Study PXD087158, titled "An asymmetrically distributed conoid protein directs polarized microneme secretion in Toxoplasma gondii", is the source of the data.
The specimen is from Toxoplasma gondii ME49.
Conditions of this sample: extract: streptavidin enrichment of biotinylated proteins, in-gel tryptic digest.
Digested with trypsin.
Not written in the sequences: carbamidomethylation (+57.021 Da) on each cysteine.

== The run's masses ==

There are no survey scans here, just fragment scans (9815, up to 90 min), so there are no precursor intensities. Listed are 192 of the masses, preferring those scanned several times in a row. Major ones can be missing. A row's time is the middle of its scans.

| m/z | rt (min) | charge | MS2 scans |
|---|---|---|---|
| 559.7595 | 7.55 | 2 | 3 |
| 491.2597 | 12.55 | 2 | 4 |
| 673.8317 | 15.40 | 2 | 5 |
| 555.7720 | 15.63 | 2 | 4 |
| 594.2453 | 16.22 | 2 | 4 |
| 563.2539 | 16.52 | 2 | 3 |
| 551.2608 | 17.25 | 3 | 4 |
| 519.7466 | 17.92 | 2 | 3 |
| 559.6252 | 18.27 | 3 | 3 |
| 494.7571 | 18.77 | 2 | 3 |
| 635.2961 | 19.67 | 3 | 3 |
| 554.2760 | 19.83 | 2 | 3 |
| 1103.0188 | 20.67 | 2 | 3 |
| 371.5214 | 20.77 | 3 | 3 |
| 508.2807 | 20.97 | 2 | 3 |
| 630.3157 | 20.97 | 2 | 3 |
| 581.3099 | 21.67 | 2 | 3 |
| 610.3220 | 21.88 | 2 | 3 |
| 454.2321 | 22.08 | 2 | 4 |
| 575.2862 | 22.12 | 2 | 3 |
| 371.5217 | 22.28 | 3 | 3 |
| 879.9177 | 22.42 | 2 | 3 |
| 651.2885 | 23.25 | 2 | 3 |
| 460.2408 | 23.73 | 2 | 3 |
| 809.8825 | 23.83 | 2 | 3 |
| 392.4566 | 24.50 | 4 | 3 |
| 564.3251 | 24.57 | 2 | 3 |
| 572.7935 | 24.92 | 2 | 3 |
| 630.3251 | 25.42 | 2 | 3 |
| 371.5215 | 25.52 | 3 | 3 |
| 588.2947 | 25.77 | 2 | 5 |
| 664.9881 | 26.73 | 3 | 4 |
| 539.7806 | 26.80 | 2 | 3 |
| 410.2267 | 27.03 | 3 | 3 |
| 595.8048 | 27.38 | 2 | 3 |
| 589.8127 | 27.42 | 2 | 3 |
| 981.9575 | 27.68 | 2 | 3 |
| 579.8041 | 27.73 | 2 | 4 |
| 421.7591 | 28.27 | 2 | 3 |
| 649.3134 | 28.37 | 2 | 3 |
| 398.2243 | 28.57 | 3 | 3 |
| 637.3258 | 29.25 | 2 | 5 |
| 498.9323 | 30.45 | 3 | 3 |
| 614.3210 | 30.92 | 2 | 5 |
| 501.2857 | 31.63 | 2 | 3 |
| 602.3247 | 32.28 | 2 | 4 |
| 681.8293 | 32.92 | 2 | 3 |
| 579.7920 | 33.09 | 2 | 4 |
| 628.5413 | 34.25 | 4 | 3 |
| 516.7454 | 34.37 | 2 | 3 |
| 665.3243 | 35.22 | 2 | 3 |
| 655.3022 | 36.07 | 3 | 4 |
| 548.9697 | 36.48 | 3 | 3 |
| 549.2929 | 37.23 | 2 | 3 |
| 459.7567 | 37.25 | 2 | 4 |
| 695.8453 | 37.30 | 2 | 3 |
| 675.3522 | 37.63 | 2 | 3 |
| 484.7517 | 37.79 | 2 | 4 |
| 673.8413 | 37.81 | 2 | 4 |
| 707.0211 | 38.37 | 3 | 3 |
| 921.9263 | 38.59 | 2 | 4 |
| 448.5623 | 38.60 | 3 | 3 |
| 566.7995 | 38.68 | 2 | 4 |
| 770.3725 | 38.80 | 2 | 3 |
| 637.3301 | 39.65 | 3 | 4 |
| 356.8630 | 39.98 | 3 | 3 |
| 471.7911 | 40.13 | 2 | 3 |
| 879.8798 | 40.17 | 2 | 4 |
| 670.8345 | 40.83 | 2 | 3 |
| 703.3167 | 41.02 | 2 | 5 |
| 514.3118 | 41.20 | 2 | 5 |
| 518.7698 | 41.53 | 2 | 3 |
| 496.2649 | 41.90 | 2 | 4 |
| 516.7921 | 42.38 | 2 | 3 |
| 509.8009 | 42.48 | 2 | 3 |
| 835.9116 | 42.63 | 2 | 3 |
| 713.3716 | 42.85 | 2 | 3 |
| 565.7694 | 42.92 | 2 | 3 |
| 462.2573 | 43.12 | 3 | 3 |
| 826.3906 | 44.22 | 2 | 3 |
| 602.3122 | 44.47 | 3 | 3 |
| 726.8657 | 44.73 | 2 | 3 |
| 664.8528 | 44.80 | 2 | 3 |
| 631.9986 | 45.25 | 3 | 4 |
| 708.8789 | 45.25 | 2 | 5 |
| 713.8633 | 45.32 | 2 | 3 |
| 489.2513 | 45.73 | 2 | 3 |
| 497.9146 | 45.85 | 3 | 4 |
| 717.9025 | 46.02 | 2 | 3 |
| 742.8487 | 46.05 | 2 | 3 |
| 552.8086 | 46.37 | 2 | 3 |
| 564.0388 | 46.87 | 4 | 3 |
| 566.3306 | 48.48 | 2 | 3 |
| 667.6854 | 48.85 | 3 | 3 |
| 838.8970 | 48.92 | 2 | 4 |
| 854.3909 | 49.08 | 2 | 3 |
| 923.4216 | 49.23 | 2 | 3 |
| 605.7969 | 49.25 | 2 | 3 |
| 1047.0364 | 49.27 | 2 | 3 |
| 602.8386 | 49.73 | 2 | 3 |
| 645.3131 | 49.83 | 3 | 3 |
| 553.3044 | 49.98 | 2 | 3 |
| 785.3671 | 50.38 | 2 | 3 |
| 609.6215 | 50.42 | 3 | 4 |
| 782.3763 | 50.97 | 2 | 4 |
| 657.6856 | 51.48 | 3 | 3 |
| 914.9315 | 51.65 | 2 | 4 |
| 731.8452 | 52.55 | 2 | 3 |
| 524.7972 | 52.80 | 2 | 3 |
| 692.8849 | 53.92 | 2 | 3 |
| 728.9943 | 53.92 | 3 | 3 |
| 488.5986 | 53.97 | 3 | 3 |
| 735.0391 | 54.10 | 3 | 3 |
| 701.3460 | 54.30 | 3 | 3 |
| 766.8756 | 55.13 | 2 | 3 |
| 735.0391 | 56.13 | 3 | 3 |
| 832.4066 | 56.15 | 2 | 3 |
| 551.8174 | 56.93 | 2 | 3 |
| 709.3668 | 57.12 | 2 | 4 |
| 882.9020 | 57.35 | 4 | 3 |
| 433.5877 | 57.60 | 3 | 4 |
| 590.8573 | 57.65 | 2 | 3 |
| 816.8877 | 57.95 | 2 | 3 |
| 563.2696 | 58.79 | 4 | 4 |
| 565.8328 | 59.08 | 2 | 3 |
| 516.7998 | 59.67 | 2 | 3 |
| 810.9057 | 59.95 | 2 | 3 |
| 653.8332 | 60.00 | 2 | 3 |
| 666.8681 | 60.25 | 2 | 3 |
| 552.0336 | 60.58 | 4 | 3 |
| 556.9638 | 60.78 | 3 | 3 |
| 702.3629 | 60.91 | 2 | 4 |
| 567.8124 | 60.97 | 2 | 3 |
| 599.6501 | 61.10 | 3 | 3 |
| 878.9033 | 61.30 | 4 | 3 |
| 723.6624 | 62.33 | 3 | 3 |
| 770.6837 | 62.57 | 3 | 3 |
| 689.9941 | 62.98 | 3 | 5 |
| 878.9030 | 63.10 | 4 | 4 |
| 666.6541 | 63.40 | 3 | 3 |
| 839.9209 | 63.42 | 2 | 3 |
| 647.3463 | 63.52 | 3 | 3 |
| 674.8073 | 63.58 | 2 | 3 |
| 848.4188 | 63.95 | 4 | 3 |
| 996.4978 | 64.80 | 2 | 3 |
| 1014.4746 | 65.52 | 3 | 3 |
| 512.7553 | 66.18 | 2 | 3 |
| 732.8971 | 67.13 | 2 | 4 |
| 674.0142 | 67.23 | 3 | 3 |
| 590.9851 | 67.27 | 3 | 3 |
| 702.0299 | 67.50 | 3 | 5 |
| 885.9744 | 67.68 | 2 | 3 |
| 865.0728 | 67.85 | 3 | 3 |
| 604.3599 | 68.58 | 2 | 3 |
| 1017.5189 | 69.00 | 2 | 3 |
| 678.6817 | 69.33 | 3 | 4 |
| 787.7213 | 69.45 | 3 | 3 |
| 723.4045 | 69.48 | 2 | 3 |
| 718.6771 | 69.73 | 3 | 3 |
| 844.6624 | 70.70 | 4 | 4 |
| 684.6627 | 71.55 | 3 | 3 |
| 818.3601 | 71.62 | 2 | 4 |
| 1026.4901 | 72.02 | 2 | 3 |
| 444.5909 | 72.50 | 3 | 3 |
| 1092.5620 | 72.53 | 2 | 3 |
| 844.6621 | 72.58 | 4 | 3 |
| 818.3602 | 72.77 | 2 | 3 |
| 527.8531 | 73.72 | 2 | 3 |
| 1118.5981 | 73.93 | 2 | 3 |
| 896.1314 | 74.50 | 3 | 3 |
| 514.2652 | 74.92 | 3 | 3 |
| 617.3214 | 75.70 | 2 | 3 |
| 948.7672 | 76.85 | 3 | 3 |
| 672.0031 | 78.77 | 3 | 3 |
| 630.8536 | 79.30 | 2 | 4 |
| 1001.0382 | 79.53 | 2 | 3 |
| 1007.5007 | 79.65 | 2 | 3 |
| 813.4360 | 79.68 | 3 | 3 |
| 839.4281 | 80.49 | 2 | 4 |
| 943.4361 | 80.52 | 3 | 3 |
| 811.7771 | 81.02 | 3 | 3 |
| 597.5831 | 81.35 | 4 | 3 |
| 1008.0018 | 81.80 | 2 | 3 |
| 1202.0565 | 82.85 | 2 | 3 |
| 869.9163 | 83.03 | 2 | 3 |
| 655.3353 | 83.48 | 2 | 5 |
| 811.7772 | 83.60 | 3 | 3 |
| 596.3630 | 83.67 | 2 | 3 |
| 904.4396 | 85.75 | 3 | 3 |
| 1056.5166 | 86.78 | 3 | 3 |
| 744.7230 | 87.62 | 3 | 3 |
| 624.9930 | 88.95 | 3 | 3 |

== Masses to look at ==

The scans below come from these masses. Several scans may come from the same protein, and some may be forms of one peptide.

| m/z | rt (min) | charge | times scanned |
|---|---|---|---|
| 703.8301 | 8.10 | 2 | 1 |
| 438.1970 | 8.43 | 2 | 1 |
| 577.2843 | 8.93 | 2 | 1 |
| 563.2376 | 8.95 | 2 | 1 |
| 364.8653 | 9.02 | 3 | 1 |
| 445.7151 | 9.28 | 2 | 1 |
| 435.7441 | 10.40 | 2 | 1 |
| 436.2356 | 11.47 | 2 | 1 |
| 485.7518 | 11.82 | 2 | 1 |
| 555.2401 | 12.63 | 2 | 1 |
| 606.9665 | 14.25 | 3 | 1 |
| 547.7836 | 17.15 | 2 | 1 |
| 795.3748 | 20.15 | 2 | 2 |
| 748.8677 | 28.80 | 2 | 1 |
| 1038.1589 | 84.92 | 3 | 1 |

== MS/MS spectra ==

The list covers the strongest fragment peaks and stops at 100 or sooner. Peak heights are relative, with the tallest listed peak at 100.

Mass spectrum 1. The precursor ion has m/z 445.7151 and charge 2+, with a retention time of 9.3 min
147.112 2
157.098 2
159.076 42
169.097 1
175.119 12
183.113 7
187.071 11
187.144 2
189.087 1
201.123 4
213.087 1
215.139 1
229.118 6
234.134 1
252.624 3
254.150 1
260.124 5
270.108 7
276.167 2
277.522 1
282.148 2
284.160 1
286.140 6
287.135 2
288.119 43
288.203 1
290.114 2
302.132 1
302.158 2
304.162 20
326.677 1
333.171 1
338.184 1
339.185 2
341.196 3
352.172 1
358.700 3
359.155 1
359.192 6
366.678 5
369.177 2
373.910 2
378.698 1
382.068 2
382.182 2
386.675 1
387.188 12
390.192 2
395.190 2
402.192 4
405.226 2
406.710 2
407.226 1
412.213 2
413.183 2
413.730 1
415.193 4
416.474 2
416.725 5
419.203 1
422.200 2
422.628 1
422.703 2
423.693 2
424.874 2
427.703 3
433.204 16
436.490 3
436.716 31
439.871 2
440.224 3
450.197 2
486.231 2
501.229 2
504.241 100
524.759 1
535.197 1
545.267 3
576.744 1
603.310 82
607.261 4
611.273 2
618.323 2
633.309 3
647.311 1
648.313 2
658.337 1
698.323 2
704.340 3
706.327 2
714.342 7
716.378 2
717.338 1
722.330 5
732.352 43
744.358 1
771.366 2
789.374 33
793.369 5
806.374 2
Annotated peaks:
175.119 y(1)
304.162 y(2)
433.204 y(3)
504.241 y(4)
252.624 y(4)^2
603.310 y(5)
302.158 y(5)^2
732.352 y(6)
366.678 y(6)^2
789.374 y(7)
395.190 y(7)^2
159.076 b(2)
288.119 b(3)
387.188 b(4)
287.135 y(2)-NH3
415.193 y(3)-H2O
486.231 y(4)-H2O
714.342 y(6)-H2O
771.366 y(7)-H2O
386.675 y(7)-NH3^2
270.108 b(3)-H2O
369.177 b(4)-H2O
260.124 a(3)
359.192 a(4)
187.071 internal GE
201.123 internal EV-CO
229.118 internal EV
286.140 internal GEV
Putative peptide: TGEVAEER [very high]
Source protein: Uncharacterized protein (TGME49_245560, S8G005)

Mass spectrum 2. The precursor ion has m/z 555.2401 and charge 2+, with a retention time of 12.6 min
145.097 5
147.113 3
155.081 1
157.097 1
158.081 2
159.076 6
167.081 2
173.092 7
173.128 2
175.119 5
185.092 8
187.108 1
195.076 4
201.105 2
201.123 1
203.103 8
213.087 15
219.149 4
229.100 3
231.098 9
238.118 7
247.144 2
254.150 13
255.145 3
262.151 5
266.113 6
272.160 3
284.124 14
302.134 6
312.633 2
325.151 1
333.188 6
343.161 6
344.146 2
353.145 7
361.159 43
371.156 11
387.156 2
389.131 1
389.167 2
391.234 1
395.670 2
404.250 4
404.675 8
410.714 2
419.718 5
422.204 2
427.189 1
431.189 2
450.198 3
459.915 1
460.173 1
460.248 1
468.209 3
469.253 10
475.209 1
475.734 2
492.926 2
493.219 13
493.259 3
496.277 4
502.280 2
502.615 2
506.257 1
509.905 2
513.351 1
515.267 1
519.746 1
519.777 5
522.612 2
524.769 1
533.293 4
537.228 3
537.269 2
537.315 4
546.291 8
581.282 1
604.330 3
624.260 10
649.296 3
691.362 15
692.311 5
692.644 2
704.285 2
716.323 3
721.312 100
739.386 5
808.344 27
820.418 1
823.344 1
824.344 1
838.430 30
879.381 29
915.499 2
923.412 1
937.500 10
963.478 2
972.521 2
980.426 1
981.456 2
Annotated peaks:
175.119 y(1)
262.151 y(2)
333.188 y(3)
493.219 y(4)
624.260 y(5)
312.633 y(5)^2
721.312 y(6)
361.159 y(6)^2
808.344 y(7)
404.675 y(7)^2
879.381 y(8)
980.426 y(9)
231.098 b(2)
302.134 b(3)
389.167 b(4)
475.209 y(4)-H2O
704.285 y(6)-NH3
395.670 y(7)-H2O^2
431.189 y(8)-H2O^2
213.087 b(2)-H2O
284.124 b(3)-H2O
371.156 b(4)-H2O
468.209 b(5)-H2O
203.103 a(2)
145.097 internal TA-CO
155.081 internal TA-H2O
157.097 internal SP-CO
159.076 internal AS
167.081 internal SP-H2O
173.092 internal TA
185.092 internal SP
201.105 internal PM-CO
229.100 internal PM
389.131 internal PMC
Putative peptide: ETASPMCASR [very high]
Source protein: Uncharacterized protein (TGME49_245560, S8G005)

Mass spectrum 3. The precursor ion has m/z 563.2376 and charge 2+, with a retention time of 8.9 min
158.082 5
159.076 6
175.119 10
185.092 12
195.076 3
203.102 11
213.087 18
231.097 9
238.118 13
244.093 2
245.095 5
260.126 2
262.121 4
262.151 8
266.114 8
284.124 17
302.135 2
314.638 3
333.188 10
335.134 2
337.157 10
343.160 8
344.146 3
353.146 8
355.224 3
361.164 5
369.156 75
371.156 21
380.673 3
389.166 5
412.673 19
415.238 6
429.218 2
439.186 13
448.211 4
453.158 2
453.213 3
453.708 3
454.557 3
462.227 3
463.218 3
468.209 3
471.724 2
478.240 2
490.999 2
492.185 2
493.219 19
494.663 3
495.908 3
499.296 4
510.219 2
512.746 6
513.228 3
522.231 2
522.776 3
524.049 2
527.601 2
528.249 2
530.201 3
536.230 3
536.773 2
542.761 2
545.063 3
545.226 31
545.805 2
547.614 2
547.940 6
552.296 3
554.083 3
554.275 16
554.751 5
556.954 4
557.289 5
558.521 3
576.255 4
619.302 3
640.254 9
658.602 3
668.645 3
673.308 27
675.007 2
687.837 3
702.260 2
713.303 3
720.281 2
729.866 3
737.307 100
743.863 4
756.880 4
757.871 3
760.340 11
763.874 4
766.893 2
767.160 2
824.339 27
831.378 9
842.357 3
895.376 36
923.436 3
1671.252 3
Against scan 2, this peptide measures about 16.00 Da heavier. Recurring here: scan 2's b(2), b(3), b(4), y(1), y(2), y(3) and y(4). Shifted by that mass, divided by the ion's charge: scan 2's y(5) to 640.254, y(6) to 737.307, y(6)^2 to 369.156, y(7) to 824.339, y(7)^2 to 412.673.
Annotated peaks:
175.119 y(1)
262.151 y(2)
333.188 y(3)
493.219 y(4)
640.254 y(5)
737.307 y(6)
369.156 y(6)^2
824.339 y(7)
412.673 y(7)^2
895.376 y(8)
231.097 b(2)
302.135 b(3)
389.166 b(4)
576.255 y(5)-CH4SO
673.308 y(6)-CH4SO
720.281 y(6)-NH3
337.157 y(6)-CH4SO^2
760.340 y(7)-CH4SO
380.673 y(7)-CH4SO^2
831.378 y(8)-CH4SO
439.186 y(8)-H2O^2
213.087 b(2)-H2O
284.124 b(3)-H2O
371.156 b(4)-H2O
468.209 b(5)-H2O
203.102 a(2)
159.076 internal AS
185.092 internal SP
245.095 internal PM[Oxidation]
260.126 internal TAS
Putative peptide: ETASPM[Oxidation]CASR [very high]
Source protein: Uncharacterized protein (TGME49_245560, S8G005)

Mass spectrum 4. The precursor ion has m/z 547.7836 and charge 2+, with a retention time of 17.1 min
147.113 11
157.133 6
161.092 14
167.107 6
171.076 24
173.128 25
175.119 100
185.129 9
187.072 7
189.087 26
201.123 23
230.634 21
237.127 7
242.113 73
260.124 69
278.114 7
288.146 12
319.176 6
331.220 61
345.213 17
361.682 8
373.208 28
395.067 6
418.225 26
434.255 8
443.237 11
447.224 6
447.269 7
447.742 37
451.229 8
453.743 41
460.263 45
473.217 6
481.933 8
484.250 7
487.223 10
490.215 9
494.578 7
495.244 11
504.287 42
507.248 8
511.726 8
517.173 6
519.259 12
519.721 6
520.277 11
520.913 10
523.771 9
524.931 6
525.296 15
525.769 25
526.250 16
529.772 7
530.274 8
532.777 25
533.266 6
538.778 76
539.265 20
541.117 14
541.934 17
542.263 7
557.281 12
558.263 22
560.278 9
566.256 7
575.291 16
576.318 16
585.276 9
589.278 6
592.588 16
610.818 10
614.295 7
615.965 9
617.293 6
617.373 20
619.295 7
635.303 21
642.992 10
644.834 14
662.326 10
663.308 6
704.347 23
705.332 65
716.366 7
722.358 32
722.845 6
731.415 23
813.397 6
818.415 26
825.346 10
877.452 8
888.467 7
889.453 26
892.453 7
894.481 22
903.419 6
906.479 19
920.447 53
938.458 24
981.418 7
Annotated peaks:
175.119 y(1)
331.220 y(2)
460.263 y(3)
575.291 y(4)
288.146 y(4)^2
722.358 y(5)
361.682 y(5)^2
418.225 y(6)^2
906.479 y(7)
453.743 y(7)^2
189.087 b(2)
260.124 b(3)
373.208 b(4)
520.277 b(5)
635.303 b(6)
920.447 b(8)
443.237 y(3)-NH3
557.281 y(4)-H2O
558.263 y(4)-NH3
704.347 y(5)-H2O
705.332 y(5)-NH3
818.415 y(6)-NH3
888.467 y(7)-H2O
889.453 y(7)-NH3
171.076 b(2)-H2O
242.113 b(3)-H2O
617.293 b(6)-H2O
903.419 b(8)-NH3
161.092 a(2)
345.213 a(4)
892.453 a(8)
538.778 precursor-H2O^2
539.265 precursor-NH3^2
157.133 internal AI-CO
185.129 internal AI
447.224 internal AIFD
Putative peptide: STAIFDERR [very high]
Source protein: Uncharacterized protein (TGME49_245560, S8G005)

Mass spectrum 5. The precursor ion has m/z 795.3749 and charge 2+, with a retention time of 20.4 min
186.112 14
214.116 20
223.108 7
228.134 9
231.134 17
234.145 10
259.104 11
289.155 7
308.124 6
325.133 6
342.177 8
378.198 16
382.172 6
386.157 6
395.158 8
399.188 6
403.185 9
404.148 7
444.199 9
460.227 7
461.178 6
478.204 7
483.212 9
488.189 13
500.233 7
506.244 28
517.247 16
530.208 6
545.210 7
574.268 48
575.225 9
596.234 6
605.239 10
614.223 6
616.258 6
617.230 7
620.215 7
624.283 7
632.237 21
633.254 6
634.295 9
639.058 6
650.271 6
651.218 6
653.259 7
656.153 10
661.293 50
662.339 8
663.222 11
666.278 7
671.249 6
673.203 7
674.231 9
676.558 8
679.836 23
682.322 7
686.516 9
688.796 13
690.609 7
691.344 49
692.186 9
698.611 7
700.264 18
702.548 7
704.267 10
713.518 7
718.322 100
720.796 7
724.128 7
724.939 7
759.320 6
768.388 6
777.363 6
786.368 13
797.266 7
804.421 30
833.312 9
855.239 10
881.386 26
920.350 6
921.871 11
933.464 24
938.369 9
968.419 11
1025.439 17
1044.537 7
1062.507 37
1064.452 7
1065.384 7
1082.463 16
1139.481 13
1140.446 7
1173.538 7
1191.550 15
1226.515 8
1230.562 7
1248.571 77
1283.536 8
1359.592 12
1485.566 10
Annotated peaks:
234.145 y(2)
378.198 y(4)
691.344 y(8)
804.421 y(9)
933.464 y(10)
1062.507 y(11)
1191.550 y(12)
1248.571 y(13)
214.116 b(3)
342.177 b(4)
1173.538 y(12)-H2O
1230.562 y(13)-H2O
1359.592 y(14)-NH3
382.172 b(5)-NH3
786.368 precursor-H2O^2
Putative peptide: GGVQGEEELGQGAGSSK [very high]
Source protein: Uncharacterized protein (TGME49_245560, S8G005)
Likely also present: GGGGGGYGSGGSSYGSGGGSYGSGGGGGGGR/3 at m/z 795.32, with y(6) 460.227, y(7) 517.247, y(8) 574.268, y(10) 718.322, y(11) 881.386, y(12) 968.419, y(13) 1025.439, y(14) 1082.463, y(15) 1139.481, y(16) 1226.515, y(17) 1283.536

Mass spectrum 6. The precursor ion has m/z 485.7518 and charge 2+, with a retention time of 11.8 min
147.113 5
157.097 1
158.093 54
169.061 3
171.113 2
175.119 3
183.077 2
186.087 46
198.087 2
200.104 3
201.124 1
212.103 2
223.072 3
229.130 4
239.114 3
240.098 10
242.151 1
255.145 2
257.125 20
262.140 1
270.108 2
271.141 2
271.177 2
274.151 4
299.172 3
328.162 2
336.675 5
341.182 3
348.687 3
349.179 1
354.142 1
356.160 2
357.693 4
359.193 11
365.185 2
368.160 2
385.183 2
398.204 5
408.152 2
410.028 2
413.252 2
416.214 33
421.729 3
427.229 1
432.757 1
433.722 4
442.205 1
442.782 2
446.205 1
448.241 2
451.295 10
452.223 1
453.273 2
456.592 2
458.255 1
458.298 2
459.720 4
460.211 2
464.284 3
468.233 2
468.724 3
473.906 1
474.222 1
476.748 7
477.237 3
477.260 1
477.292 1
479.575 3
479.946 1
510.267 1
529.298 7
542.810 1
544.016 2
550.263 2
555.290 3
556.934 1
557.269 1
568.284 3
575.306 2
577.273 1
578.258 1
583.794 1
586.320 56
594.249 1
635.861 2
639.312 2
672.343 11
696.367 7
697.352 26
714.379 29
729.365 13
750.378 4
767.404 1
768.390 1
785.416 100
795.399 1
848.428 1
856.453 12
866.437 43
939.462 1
Annotated peaks:
147.113 y(1)
262.140 y(2)
359.193 y(3)
416.214 y(4)
529.298 y(5)
586.320 y(6)
714.379 y(7)
357.693 y(7)^2
785.416 y(8)
856.453 y(9)
186.087 b(2)
257.125 b(3)
385.183 b(4)
442.205 b(5)
555.290 b(6)
341.182 y(3)-H2O
398.204 y(4)-H2O
696.367 y(7)-H2O
697.352 y(7)-NH3
348.687 y(7)-H2O^2
349.179 y(7)-NH3^2
767.404 y(8)-H2O
768.390 y(8)-NH3
169.061 b(2)-NH3
239.114 b(3)-H2O
240.098 b(3)-NH3
368.160 b(4)-NH3
158.093 a(2)
229.130 a(3)
476.748 precursor-H2O^2
477.237 precursor-NH3^2
171.113 internal GL
200.104 internal AQ
270.108 internal GPD
271.141 internal AAQ
299.172 internal QGL
328.162 internal AAQG
Putative peptide: NAAQGLGPDK [very high]
Source protein: Uncharacterized protein (TGME49_245560, S8G005)

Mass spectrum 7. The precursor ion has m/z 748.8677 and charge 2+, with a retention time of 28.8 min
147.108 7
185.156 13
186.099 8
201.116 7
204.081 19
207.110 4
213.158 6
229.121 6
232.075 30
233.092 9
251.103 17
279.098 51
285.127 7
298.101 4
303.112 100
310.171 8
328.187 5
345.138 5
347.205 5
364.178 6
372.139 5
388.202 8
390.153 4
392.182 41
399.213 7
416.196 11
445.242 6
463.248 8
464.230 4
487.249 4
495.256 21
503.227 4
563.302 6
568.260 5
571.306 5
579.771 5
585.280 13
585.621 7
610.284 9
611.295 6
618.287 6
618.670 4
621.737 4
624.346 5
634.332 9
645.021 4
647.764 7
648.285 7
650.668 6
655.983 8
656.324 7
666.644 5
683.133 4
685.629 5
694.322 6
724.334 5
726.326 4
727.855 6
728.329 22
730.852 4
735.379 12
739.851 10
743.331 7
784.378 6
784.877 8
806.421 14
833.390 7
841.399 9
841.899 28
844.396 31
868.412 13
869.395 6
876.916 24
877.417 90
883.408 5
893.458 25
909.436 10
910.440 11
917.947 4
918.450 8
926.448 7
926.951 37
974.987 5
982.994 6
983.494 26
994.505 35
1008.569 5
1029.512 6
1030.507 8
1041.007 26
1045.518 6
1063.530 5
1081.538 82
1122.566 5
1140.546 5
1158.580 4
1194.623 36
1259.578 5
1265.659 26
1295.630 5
Annotated peaks:
563.302 y(5)
806.421 y(8)
893.458 y(9)
994.505 y(10)
1081.538 y(11)
1194.623 y(12)
1265.659 y(13)
232.075 b(2)
303.112 b(3)
416.196 b(4)
503.227 b(5)
1063.530 y(11)-H2O
204.081 a(2)
388.202 a(4)
Putative peptide: CAALSTSATASESLK [very high]
Source protein: Uncharacterized protein (TGME49_245560, S8G005)

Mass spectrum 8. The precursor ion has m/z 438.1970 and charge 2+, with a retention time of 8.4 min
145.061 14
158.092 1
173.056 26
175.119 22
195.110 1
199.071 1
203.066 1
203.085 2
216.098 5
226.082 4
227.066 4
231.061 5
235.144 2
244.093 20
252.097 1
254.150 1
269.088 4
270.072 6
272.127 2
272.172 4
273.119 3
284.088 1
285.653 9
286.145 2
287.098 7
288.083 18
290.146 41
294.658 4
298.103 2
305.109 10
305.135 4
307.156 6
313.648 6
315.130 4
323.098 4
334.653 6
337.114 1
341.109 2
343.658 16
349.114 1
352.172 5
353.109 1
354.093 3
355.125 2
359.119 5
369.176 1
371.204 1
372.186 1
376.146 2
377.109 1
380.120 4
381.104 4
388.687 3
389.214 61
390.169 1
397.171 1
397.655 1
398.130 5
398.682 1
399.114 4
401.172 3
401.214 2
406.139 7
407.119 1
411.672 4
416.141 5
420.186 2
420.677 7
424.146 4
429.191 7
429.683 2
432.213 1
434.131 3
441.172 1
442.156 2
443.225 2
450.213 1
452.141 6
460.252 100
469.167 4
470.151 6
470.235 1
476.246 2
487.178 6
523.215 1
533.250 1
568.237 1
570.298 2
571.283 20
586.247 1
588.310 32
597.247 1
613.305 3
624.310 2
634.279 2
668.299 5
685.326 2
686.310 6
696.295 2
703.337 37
Annotated peaks:
175.119 y(1)
290.146 y(2)
389.214 y(3)
460.252 y(4)
588.310 y(5)
294.658 y(5)^2
703.337 y(6)
352.172 y(6)^2
173.056 b(2)
288.083 b(3)
416.141 b(4)
487.178 b(5)
586.247 b(6)
158.092 y(1)-NH3
273.119 y(2)-NH3
371.204 y(3)-H2O
372.186 y(3)-NH3
443.225 y(4)-NH3
570.298 y(5)-H2O
571.283 y(5)-NH3
285.653 y(5)-H2O^2
286.145 y(5)-NH3^2
685.326 y(6)-H2O
686.310 y(6)-NH3
343.658 y(6)-NH3^2
401.172 y(7)-NH3^2
270.072 b(3)-H2O
398.130 b(4)-H2O
399.114 b(4)-NH3
469.167 b(5)-H2O
470.151 b(5)-NH3
568.237 b(6)-H2O
145.061 a(2)
429.191 precursor-H2O^2
429.683 precursor-NH3^2
203.066 internal DD-CO
216.098 internal DQ-CO
231.061 internal DD
244.093 internal DQ
315.130 internal DQA
359.119 internal DDQ
Putative peptide: GDDQAVDR [very high]
Source protein: Uncharacterized protein (TGME49_245560, S8G005)

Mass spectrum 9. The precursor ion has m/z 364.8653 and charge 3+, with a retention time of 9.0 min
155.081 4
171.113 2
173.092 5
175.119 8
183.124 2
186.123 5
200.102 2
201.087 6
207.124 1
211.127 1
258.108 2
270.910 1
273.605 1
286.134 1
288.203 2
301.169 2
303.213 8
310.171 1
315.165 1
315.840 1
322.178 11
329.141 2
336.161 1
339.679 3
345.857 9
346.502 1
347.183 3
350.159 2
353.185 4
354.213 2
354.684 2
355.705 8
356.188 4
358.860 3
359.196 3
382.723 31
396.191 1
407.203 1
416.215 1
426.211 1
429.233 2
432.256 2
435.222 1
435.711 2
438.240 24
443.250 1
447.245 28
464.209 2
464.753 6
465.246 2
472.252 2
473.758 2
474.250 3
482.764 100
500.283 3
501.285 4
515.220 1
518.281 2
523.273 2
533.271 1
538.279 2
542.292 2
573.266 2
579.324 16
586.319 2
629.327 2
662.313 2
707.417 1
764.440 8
Annotated peaks:
175.119 y(1)
303.213 y(2)
432.256 y(3)
579.324 y(4)
707.417 y(5)
354.213 y(5)^2
764.440 y(6)
382.723 y(6)^2
447.245 y(7)^2
482.764 y(8)^2
322.178 y(8)^3
518.281 y(9)^2
345.857 y(9)^3
200.102 b(3)
329.141 b(4)
438.240 y(7)-H2O^2
473.758 y(8)-H2O^2
474.250 y(8)-NH3^2
358.860 precursor-H2O^3
173.092 internal AE-CO
186.123 internal GK
201.087 internal AE
258.108 internal AEG
315.165 internal EGK
359.196 precursor-H2O^3 iso1
Putative peptide: GAAEGKFEKR [very high]
Source protein: Uncharacterized protein (TGME49_245560, S8G005)

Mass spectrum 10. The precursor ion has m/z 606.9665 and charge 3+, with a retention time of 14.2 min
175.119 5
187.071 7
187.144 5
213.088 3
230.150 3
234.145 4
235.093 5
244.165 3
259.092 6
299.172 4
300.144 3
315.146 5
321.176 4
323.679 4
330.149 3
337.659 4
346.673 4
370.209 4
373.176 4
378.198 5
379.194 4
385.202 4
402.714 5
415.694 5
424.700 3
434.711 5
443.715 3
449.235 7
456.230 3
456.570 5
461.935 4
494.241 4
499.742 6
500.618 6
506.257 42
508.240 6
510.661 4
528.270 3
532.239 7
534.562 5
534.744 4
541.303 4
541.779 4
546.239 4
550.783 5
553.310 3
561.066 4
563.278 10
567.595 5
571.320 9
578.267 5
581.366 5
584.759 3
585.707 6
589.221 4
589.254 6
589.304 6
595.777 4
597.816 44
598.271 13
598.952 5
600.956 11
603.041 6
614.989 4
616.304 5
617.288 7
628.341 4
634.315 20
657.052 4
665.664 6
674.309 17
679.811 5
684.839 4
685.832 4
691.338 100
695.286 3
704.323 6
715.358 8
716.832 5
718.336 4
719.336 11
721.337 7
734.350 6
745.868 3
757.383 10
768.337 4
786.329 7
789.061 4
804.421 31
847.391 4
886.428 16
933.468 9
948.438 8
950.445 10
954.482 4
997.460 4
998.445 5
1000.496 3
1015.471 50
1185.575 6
Compared with scan 5, the neutral mass is about 229.14 Da heavier. Recurring here: scan 5's y(2), y(4), y(8), y(9) and y(10). Shifted by that mass: that scan's b(4) to 571.320 (b(6) here).
Annotated peaks:
234.145 y(2)
321.176 y(3)
378.198 y(4)
449.235 y(5)
506.257 y(6)
634.315 y(7)
691.338 y(8)
804.421 y(9)
402.714 y(9)^2
933.468 y(10)
230.150 b(2)
571.320 b(6)
628.341 b(7)
757.383 b(8)
379.194 b(8)^2
886.428 b(9)
443.715 b(9)^2
1015.471 b(10)
508.240 b(10)^2
1185.575 b(12)
685.832 b(14)^2
616.304 y(7)-H2O
617.288 y(7)-NH3
674.309 y(8)-NH3
337.659 y(8)-NH3^2
679.811 y(14)-H2O^2
553.310 b(6)-H2O
434.711 b(9)-H2O^2
997.460 b(10)-H2O
998.445 b(10)-NH3
187.071 internal GE
259.092 internal EE
299.172 internal LGQ
Putative peptide: TKGGVQGEEELGQGAGSSK [very high]
Source protein: Uncharacterized protein (TGME49_245560, S8G005)

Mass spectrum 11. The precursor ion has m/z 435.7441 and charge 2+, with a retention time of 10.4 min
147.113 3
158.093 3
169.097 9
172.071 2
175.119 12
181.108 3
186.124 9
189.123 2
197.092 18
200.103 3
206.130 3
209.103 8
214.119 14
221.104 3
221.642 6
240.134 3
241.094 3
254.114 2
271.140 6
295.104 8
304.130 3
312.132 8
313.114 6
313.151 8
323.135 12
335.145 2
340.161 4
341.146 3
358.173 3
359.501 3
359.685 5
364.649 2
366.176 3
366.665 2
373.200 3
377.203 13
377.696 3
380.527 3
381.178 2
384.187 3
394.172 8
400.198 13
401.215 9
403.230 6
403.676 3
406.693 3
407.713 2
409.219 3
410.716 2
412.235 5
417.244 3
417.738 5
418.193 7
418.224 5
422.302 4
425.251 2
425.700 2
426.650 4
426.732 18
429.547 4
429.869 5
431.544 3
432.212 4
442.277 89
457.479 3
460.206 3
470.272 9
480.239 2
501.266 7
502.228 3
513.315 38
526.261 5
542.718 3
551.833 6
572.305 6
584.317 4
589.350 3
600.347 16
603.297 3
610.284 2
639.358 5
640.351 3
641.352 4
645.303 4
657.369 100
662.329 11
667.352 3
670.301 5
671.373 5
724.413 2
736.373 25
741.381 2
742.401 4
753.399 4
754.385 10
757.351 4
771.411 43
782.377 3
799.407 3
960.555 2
Annotated peaks:
175.119 y(1)
442.277 y(4)
221.642 y(4)^2
513.315 y(5)
600.347 y(6)
657.369 y(7)
771.411 y(8)
214.119 b(2)
271.140 b(3)
358.173 b(4)
526.261 b(6)
158.093 y(1)-NH3
425.251 y(4)-NH3
639.358 y(7)-H2O
753.399 y(8)-H2O
754.385 y(8)-NH3
377.203 y(8)-H2O^2
377.696 y(8)-NH3^2
197.092 b(2)-NH3
254.114 b(3)-NH3
340.161 b(4)-H2O
341.146 b(4)-NH3
186.124 a(2)
169.097 internal AP
172.071 internal NG
313.151 internal GSAP
Putative peptide: VNGSAPVAR [very high]
Source protein: Uncharacterized protein (TGME49_245560, S8G005)

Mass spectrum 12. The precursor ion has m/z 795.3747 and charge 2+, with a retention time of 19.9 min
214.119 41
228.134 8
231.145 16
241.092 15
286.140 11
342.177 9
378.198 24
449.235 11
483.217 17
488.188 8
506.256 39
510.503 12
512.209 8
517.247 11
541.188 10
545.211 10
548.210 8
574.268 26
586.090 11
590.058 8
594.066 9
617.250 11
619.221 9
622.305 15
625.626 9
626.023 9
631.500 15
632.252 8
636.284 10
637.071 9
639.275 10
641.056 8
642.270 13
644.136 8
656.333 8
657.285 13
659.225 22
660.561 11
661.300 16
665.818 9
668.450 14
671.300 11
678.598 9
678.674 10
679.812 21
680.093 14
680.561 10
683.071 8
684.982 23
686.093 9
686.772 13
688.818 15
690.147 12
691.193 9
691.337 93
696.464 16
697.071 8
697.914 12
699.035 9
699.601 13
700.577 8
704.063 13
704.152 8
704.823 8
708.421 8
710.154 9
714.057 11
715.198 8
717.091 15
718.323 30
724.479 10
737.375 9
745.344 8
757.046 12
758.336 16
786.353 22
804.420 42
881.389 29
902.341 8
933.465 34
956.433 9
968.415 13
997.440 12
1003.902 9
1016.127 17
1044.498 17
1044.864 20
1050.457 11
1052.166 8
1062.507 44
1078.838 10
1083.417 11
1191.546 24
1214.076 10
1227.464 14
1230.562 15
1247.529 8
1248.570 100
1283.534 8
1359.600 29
Same precursor as scan 5. Shared peaks include scan 5's b(4), y(4), y(8), y(9), y(10), y(11), y(12) and y(13).
Annotated peaks:
378.198 y(4)
449.235 y(5)
506.256 y(6)
691.337 y(8)
804.420 y(9)
933.465 y(10)
1062.507 y(11)
1191.546 y(12)
1248.570 y(13)
688.818 y(14)^2
214.119 b(3)
342.177 b(4)
657.285 b(7)
956.433 b(10)
1044.498 y(11)-H2O
1230.562 y(13)-H2O
1359.600 y(14)-NH3
679.812 y(14)-H2O^2
639.275 b(7)-H2O
228.134 internal VQ
Putative peptide: GGVQGEEELGQGAGSSK [very high]
Source protein: Uncharacterized protein (TGME49_245560, S8G005)
Likely also present: GGGGGGYGSGGSSYGSGGGSYGSGGGGGGGR/3 at m/z 795.32, with y(7) 517.247, y(8) 574.268, y(9) 661.300, y(10) 718.323, y(11) 881.389, y(12) 968.415, y(17) 1283.534

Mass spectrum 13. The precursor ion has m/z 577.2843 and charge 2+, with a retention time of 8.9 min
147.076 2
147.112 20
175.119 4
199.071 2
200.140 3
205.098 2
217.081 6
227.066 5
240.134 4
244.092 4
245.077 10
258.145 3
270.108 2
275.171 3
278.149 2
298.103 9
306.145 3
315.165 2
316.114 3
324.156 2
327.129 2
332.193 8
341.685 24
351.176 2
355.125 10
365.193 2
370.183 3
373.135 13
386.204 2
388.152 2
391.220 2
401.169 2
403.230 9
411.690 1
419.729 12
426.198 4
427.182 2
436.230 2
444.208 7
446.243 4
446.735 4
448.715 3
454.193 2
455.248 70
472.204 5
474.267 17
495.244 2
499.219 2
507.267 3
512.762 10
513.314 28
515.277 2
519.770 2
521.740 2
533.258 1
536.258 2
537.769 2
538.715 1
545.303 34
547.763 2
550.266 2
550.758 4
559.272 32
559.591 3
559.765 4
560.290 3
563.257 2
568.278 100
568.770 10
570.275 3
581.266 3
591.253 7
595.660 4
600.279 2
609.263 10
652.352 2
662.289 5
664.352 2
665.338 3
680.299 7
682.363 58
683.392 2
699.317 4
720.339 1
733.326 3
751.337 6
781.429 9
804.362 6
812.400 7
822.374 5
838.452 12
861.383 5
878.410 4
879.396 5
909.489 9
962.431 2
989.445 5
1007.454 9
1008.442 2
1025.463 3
Annotated peaks:
147.112 y(1)
275.171 y(2)
332.193 y(3)
403.230 y(4)
474.267 y(5)
545.303 y(6)
682.363 y(7)
341.685 y(7)^2
781.429 y(8)
391.220 y(8)^2
838.452 y(9)
419.729 y(9)^2
909.489 y(10)
455.248 y(10)^2
512.762 y(11)^2
245.077 b(2)
316.114 b(3)
373.135 b(4)
472.204 b(5)
609.263 b(6)
680.299 b(7)
751.337 b(8)
822.374 b(9)
411.690 b(9)^2
879.396 b(10)
1007.454 b(11)
258.145 y(2)-NH3
315.165 y(3)-NH3
386.204 y(4)-NH3
665.338 y(7)-NH3
446.735 y(10)-NH3^2
227.066 b(2)-H2O
298.103 b(3)-H2O
355.125 b(4)-H2O
454.193 b(5)-H2O
591.253 b(6)-H2O
662.289 b(7)-H2O
733.326 b(8)-H2O
804.362 b(9)-H2O
861.383 b(10)-H2O
989.445 b(11)-H2O
217.081 a(2)
444.208 a(5)
581.266 a(6)
568.278 precursor-H2O^2
568.770 precursor-NH3^2
244.092 internal DAG
351.176 internal HAAA
365.193 internal AGVH
Putative peptide: EDAGVHAAAGQK [very high]
Source protein: Uncharacterized protein (TGME49_245560, S8G005)

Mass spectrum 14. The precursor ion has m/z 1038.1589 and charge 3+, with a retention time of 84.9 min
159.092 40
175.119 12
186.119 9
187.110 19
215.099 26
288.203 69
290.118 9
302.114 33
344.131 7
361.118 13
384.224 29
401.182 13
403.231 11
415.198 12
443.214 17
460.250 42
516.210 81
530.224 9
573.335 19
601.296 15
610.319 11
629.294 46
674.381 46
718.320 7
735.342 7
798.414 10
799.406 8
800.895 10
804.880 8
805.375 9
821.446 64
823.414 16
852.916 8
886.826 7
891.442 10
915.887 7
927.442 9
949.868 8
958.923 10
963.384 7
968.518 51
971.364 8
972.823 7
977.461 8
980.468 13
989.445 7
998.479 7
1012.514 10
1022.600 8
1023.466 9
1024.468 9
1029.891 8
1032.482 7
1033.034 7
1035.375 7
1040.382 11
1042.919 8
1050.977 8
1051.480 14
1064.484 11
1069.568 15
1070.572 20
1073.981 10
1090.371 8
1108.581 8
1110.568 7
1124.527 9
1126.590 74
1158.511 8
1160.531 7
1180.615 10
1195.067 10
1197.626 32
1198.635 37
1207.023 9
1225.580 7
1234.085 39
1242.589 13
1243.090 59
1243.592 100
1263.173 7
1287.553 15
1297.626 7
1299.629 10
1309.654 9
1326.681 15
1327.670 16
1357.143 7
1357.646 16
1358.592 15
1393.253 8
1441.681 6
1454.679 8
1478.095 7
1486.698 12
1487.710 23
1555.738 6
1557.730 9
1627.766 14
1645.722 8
Annotated peaks:
175.119 y(1)
288.203 y(2)
403.231 y(3)
460.250 y(4)
573.335 y(5)
674.381 y(6)
821.446 y(7)
968.518 y(8)
1069.568 y(9)
1126.590 y(10)
1197.626 y(11)
1326.681 y(12)
1486.698 y(13)
1557.730 y(14)
1050.977 y(19)^2
1242.589 y(23)^2
215.099 b(2)
401.182 b(3)
516.210 b(4)
629.294 b(5)
1012.514 b(9)
1454.679 b(13)
1555.738 b(14)
1108.581 y(10)-H2O
1180.615 y(11)-NH3
1309.654 y(12)-NH3
735.342 y(13)-NH3^2
1234.085 y(23)-NH3^2
804.880 b(15)-H2O^2
805.375 b(15)-NH3^2
187.110 a(2)
601.296 a(5)
1032.482 precursor-NH3^3
302.114 internal WD
361.118 internal ACE
384.224 internal PTGK
415.198 internal WDL
610.319 internal PTGKPE
159.092 W immonium
1051.480 y(19)^2 iso1
1198.635 y(11) iso1
Putative peptide: DVWDLPTGKPESETACEAGTFFTLGDIR [very high]
Source protein: Uncharacterized protein (TGME49_245560, S8G005)

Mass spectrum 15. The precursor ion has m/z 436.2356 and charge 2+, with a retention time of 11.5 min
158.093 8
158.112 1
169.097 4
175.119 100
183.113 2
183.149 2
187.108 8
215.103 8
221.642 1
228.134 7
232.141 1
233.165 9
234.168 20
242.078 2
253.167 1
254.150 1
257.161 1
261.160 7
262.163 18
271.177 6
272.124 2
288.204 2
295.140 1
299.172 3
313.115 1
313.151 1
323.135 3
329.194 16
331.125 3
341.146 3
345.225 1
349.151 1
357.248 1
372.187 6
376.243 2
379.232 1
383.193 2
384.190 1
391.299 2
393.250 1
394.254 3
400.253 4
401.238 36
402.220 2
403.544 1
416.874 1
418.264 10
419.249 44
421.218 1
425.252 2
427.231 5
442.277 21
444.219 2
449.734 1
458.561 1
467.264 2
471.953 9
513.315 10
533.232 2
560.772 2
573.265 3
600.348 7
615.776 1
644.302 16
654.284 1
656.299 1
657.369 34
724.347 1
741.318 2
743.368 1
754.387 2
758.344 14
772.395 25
Relative to scan 11, this peptide measures about 0.98 Da heavier. Shared peaks include scan 11's y(1), y(4), y(4)^2, y(5), y(6) and y(7). Shifted by that mass: scan 11's b(2) to 215.103, b(3) to 272.124, y(8) to 772.395.
Annotated peaks:
175.119 y(1)
345.225 y(3)
442.277 y(4)
221.642 y(4)^2
513.315 y(5)
257.161 y(5)^2
600.348 y(6)
657.369 y(7)
772.395 y(8)
215.103 b(2)
272.124 b(3)
158.093 y(1)-NH3
425.252 y(4)-NH3
754.387 y(8)-H2O
341.146 b(4)-H2O
187.108 a(2)
427.231 precursor-H2O^2
169.097 internal AP
313.151 internal GSAP
331.125 internal N[Deamidated]GSA
Putative peptide: VN[Deamidated]GSAPVAR [very high]
Source protein: Uncharacterized protein (TGME49_245560, S8G005)

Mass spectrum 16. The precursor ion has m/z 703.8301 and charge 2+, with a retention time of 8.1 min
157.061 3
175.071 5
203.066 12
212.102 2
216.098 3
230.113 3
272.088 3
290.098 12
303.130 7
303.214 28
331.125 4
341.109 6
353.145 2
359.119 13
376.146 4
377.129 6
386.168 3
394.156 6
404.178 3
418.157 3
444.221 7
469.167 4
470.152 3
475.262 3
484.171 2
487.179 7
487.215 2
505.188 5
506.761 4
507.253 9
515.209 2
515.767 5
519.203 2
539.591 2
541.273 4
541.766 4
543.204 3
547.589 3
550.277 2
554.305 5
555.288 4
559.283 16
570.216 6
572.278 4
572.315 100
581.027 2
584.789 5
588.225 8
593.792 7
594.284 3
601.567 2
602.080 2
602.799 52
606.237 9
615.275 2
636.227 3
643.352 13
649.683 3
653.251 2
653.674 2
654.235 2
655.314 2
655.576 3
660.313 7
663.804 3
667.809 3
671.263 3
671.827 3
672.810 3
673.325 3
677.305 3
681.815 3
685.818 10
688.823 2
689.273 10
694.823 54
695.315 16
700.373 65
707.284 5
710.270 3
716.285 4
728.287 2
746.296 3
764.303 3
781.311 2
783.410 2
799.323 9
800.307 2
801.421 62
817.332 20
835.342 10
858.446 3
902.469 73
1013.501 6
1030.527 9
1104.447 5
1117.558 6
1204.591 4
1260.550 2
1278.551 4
Annotated peaks:
303.214 y(2)
475.262 y(4)
572.315 y(5)
643.352 y(6)
700.373 y(7)
801.421 y(8)
902.469 y(9)
1030.527 y(10)
515.767 y(10)^2
1117.558 y(11)
559.283 y(11)^2
1204.591 y(12)
602.799 y(12)^2
660.313 y(13)^2
203.066 b(2)
290.098 b(3)
377.129 b(4)
505.188 b(5)
606.237 b(6)
707.284 b(7)
764.303 b(8)
835.342 b(9)
1104.447 b(12)
1260.550 b(13)
554.305 y(5)-H2O
555.288 y(5)-NH3
783.410 y(8)-H2O
1013.501 y(10)-NH3
506.761 y(10)-H2O^2
507.253 y(10)-NH3^2
550.277 y(11)-H2O^2
593.792 y(12)-H2O^2
594.284 y(12)-NH3^2
272.088 b(3)-H2O
359.119 b(4)-H2O
487.179 b(5)-H2O
588.225 b(6)-H2O
689.273 b(7)-H2O
746.296 b(8)-H2O
817.332 b(9)-H2O
175.071 a(2)
694.823 precursor-H2O^2
695.315 precursor-NH3^2
212.102 internal QT-H2O
216.098 internal SQ
230.113 internal QT
303.130 internal SSQ
404.178 internal SSQT
418.157 internal DSSQ
Putative peptide: SDSSQTTGAPGDRK [very high]
Source protein: Uncharacterized protein (TGME49_245560, S8G005)

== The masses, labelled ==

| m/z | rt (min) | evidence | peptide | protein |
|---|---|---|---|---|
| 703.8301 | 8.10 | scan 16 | SDSSQTTGAPGDRK | Uncharacterized protein (S8G005) |
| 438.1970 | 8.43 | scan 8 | GDDQAVDR | Uncharacterized protein (S8G005) |
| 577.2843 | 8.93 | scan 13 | EDAGVHAAAGQK | Uncharacterized protein (S8G005) |
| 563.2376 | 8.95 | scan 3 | ETASPM[Oxidation]CASR | Uncharacterized protein (S8G005) |
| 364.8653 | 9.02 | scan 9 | GAAEGKFEKR | Uncharacterized protein (S8G005) |
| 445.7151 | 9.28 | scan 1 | TGEVAEER | Uncharacterized protein (S8G005) |
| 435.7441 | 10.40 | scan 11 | VNGSAPVAR | Uncharacterized protein (S8G005) |
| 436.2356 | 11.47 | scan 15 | VN[Deamidated]GSAPVAR | Uncharacterized protein (S8G005) |
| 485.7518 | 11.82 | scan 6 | NAAQGLGPDK | Uncharacterized protein (S8G005) |
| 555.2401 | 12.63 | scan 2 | ETASPMCASR | Uncharacterized protein (S8G005) |
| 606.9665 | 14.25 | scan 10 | TKGGVQGEEELGQGAGSSK | Uncharacterized protein (S8G005) |
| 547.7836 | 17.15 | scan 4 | STAIFDERR | Uncharacterized protein (S8G005) |
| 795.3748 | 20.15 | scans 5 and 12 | GGVQGEEELGQGAGSSK | Uncharacterized protein (S8G005) |
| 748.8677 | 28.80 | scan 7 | CAALSTSATASESLK | Uncharacterized protein (S8G005) |
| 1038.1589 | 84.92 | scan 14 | DVWDLPTGKPESETACEAGTFFTLGDIR | Uncharacterized protein (S8G005) |

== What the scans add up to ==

- Scans 1, 2, 3, 4, 5, 6, 7, 8, 9, 10, 11, 12, 13, 14, 15 and 16: 13 peptides of Uncharacterized protein (TGME49_245560, S8G005). These scans cover residues 1157-1168, 1170-1188, 1221-1228, 1298-1315, 1353-1381, 1411-1418, 1464-1473, 1493-1520 and 1585-1604 of its 2147 residues.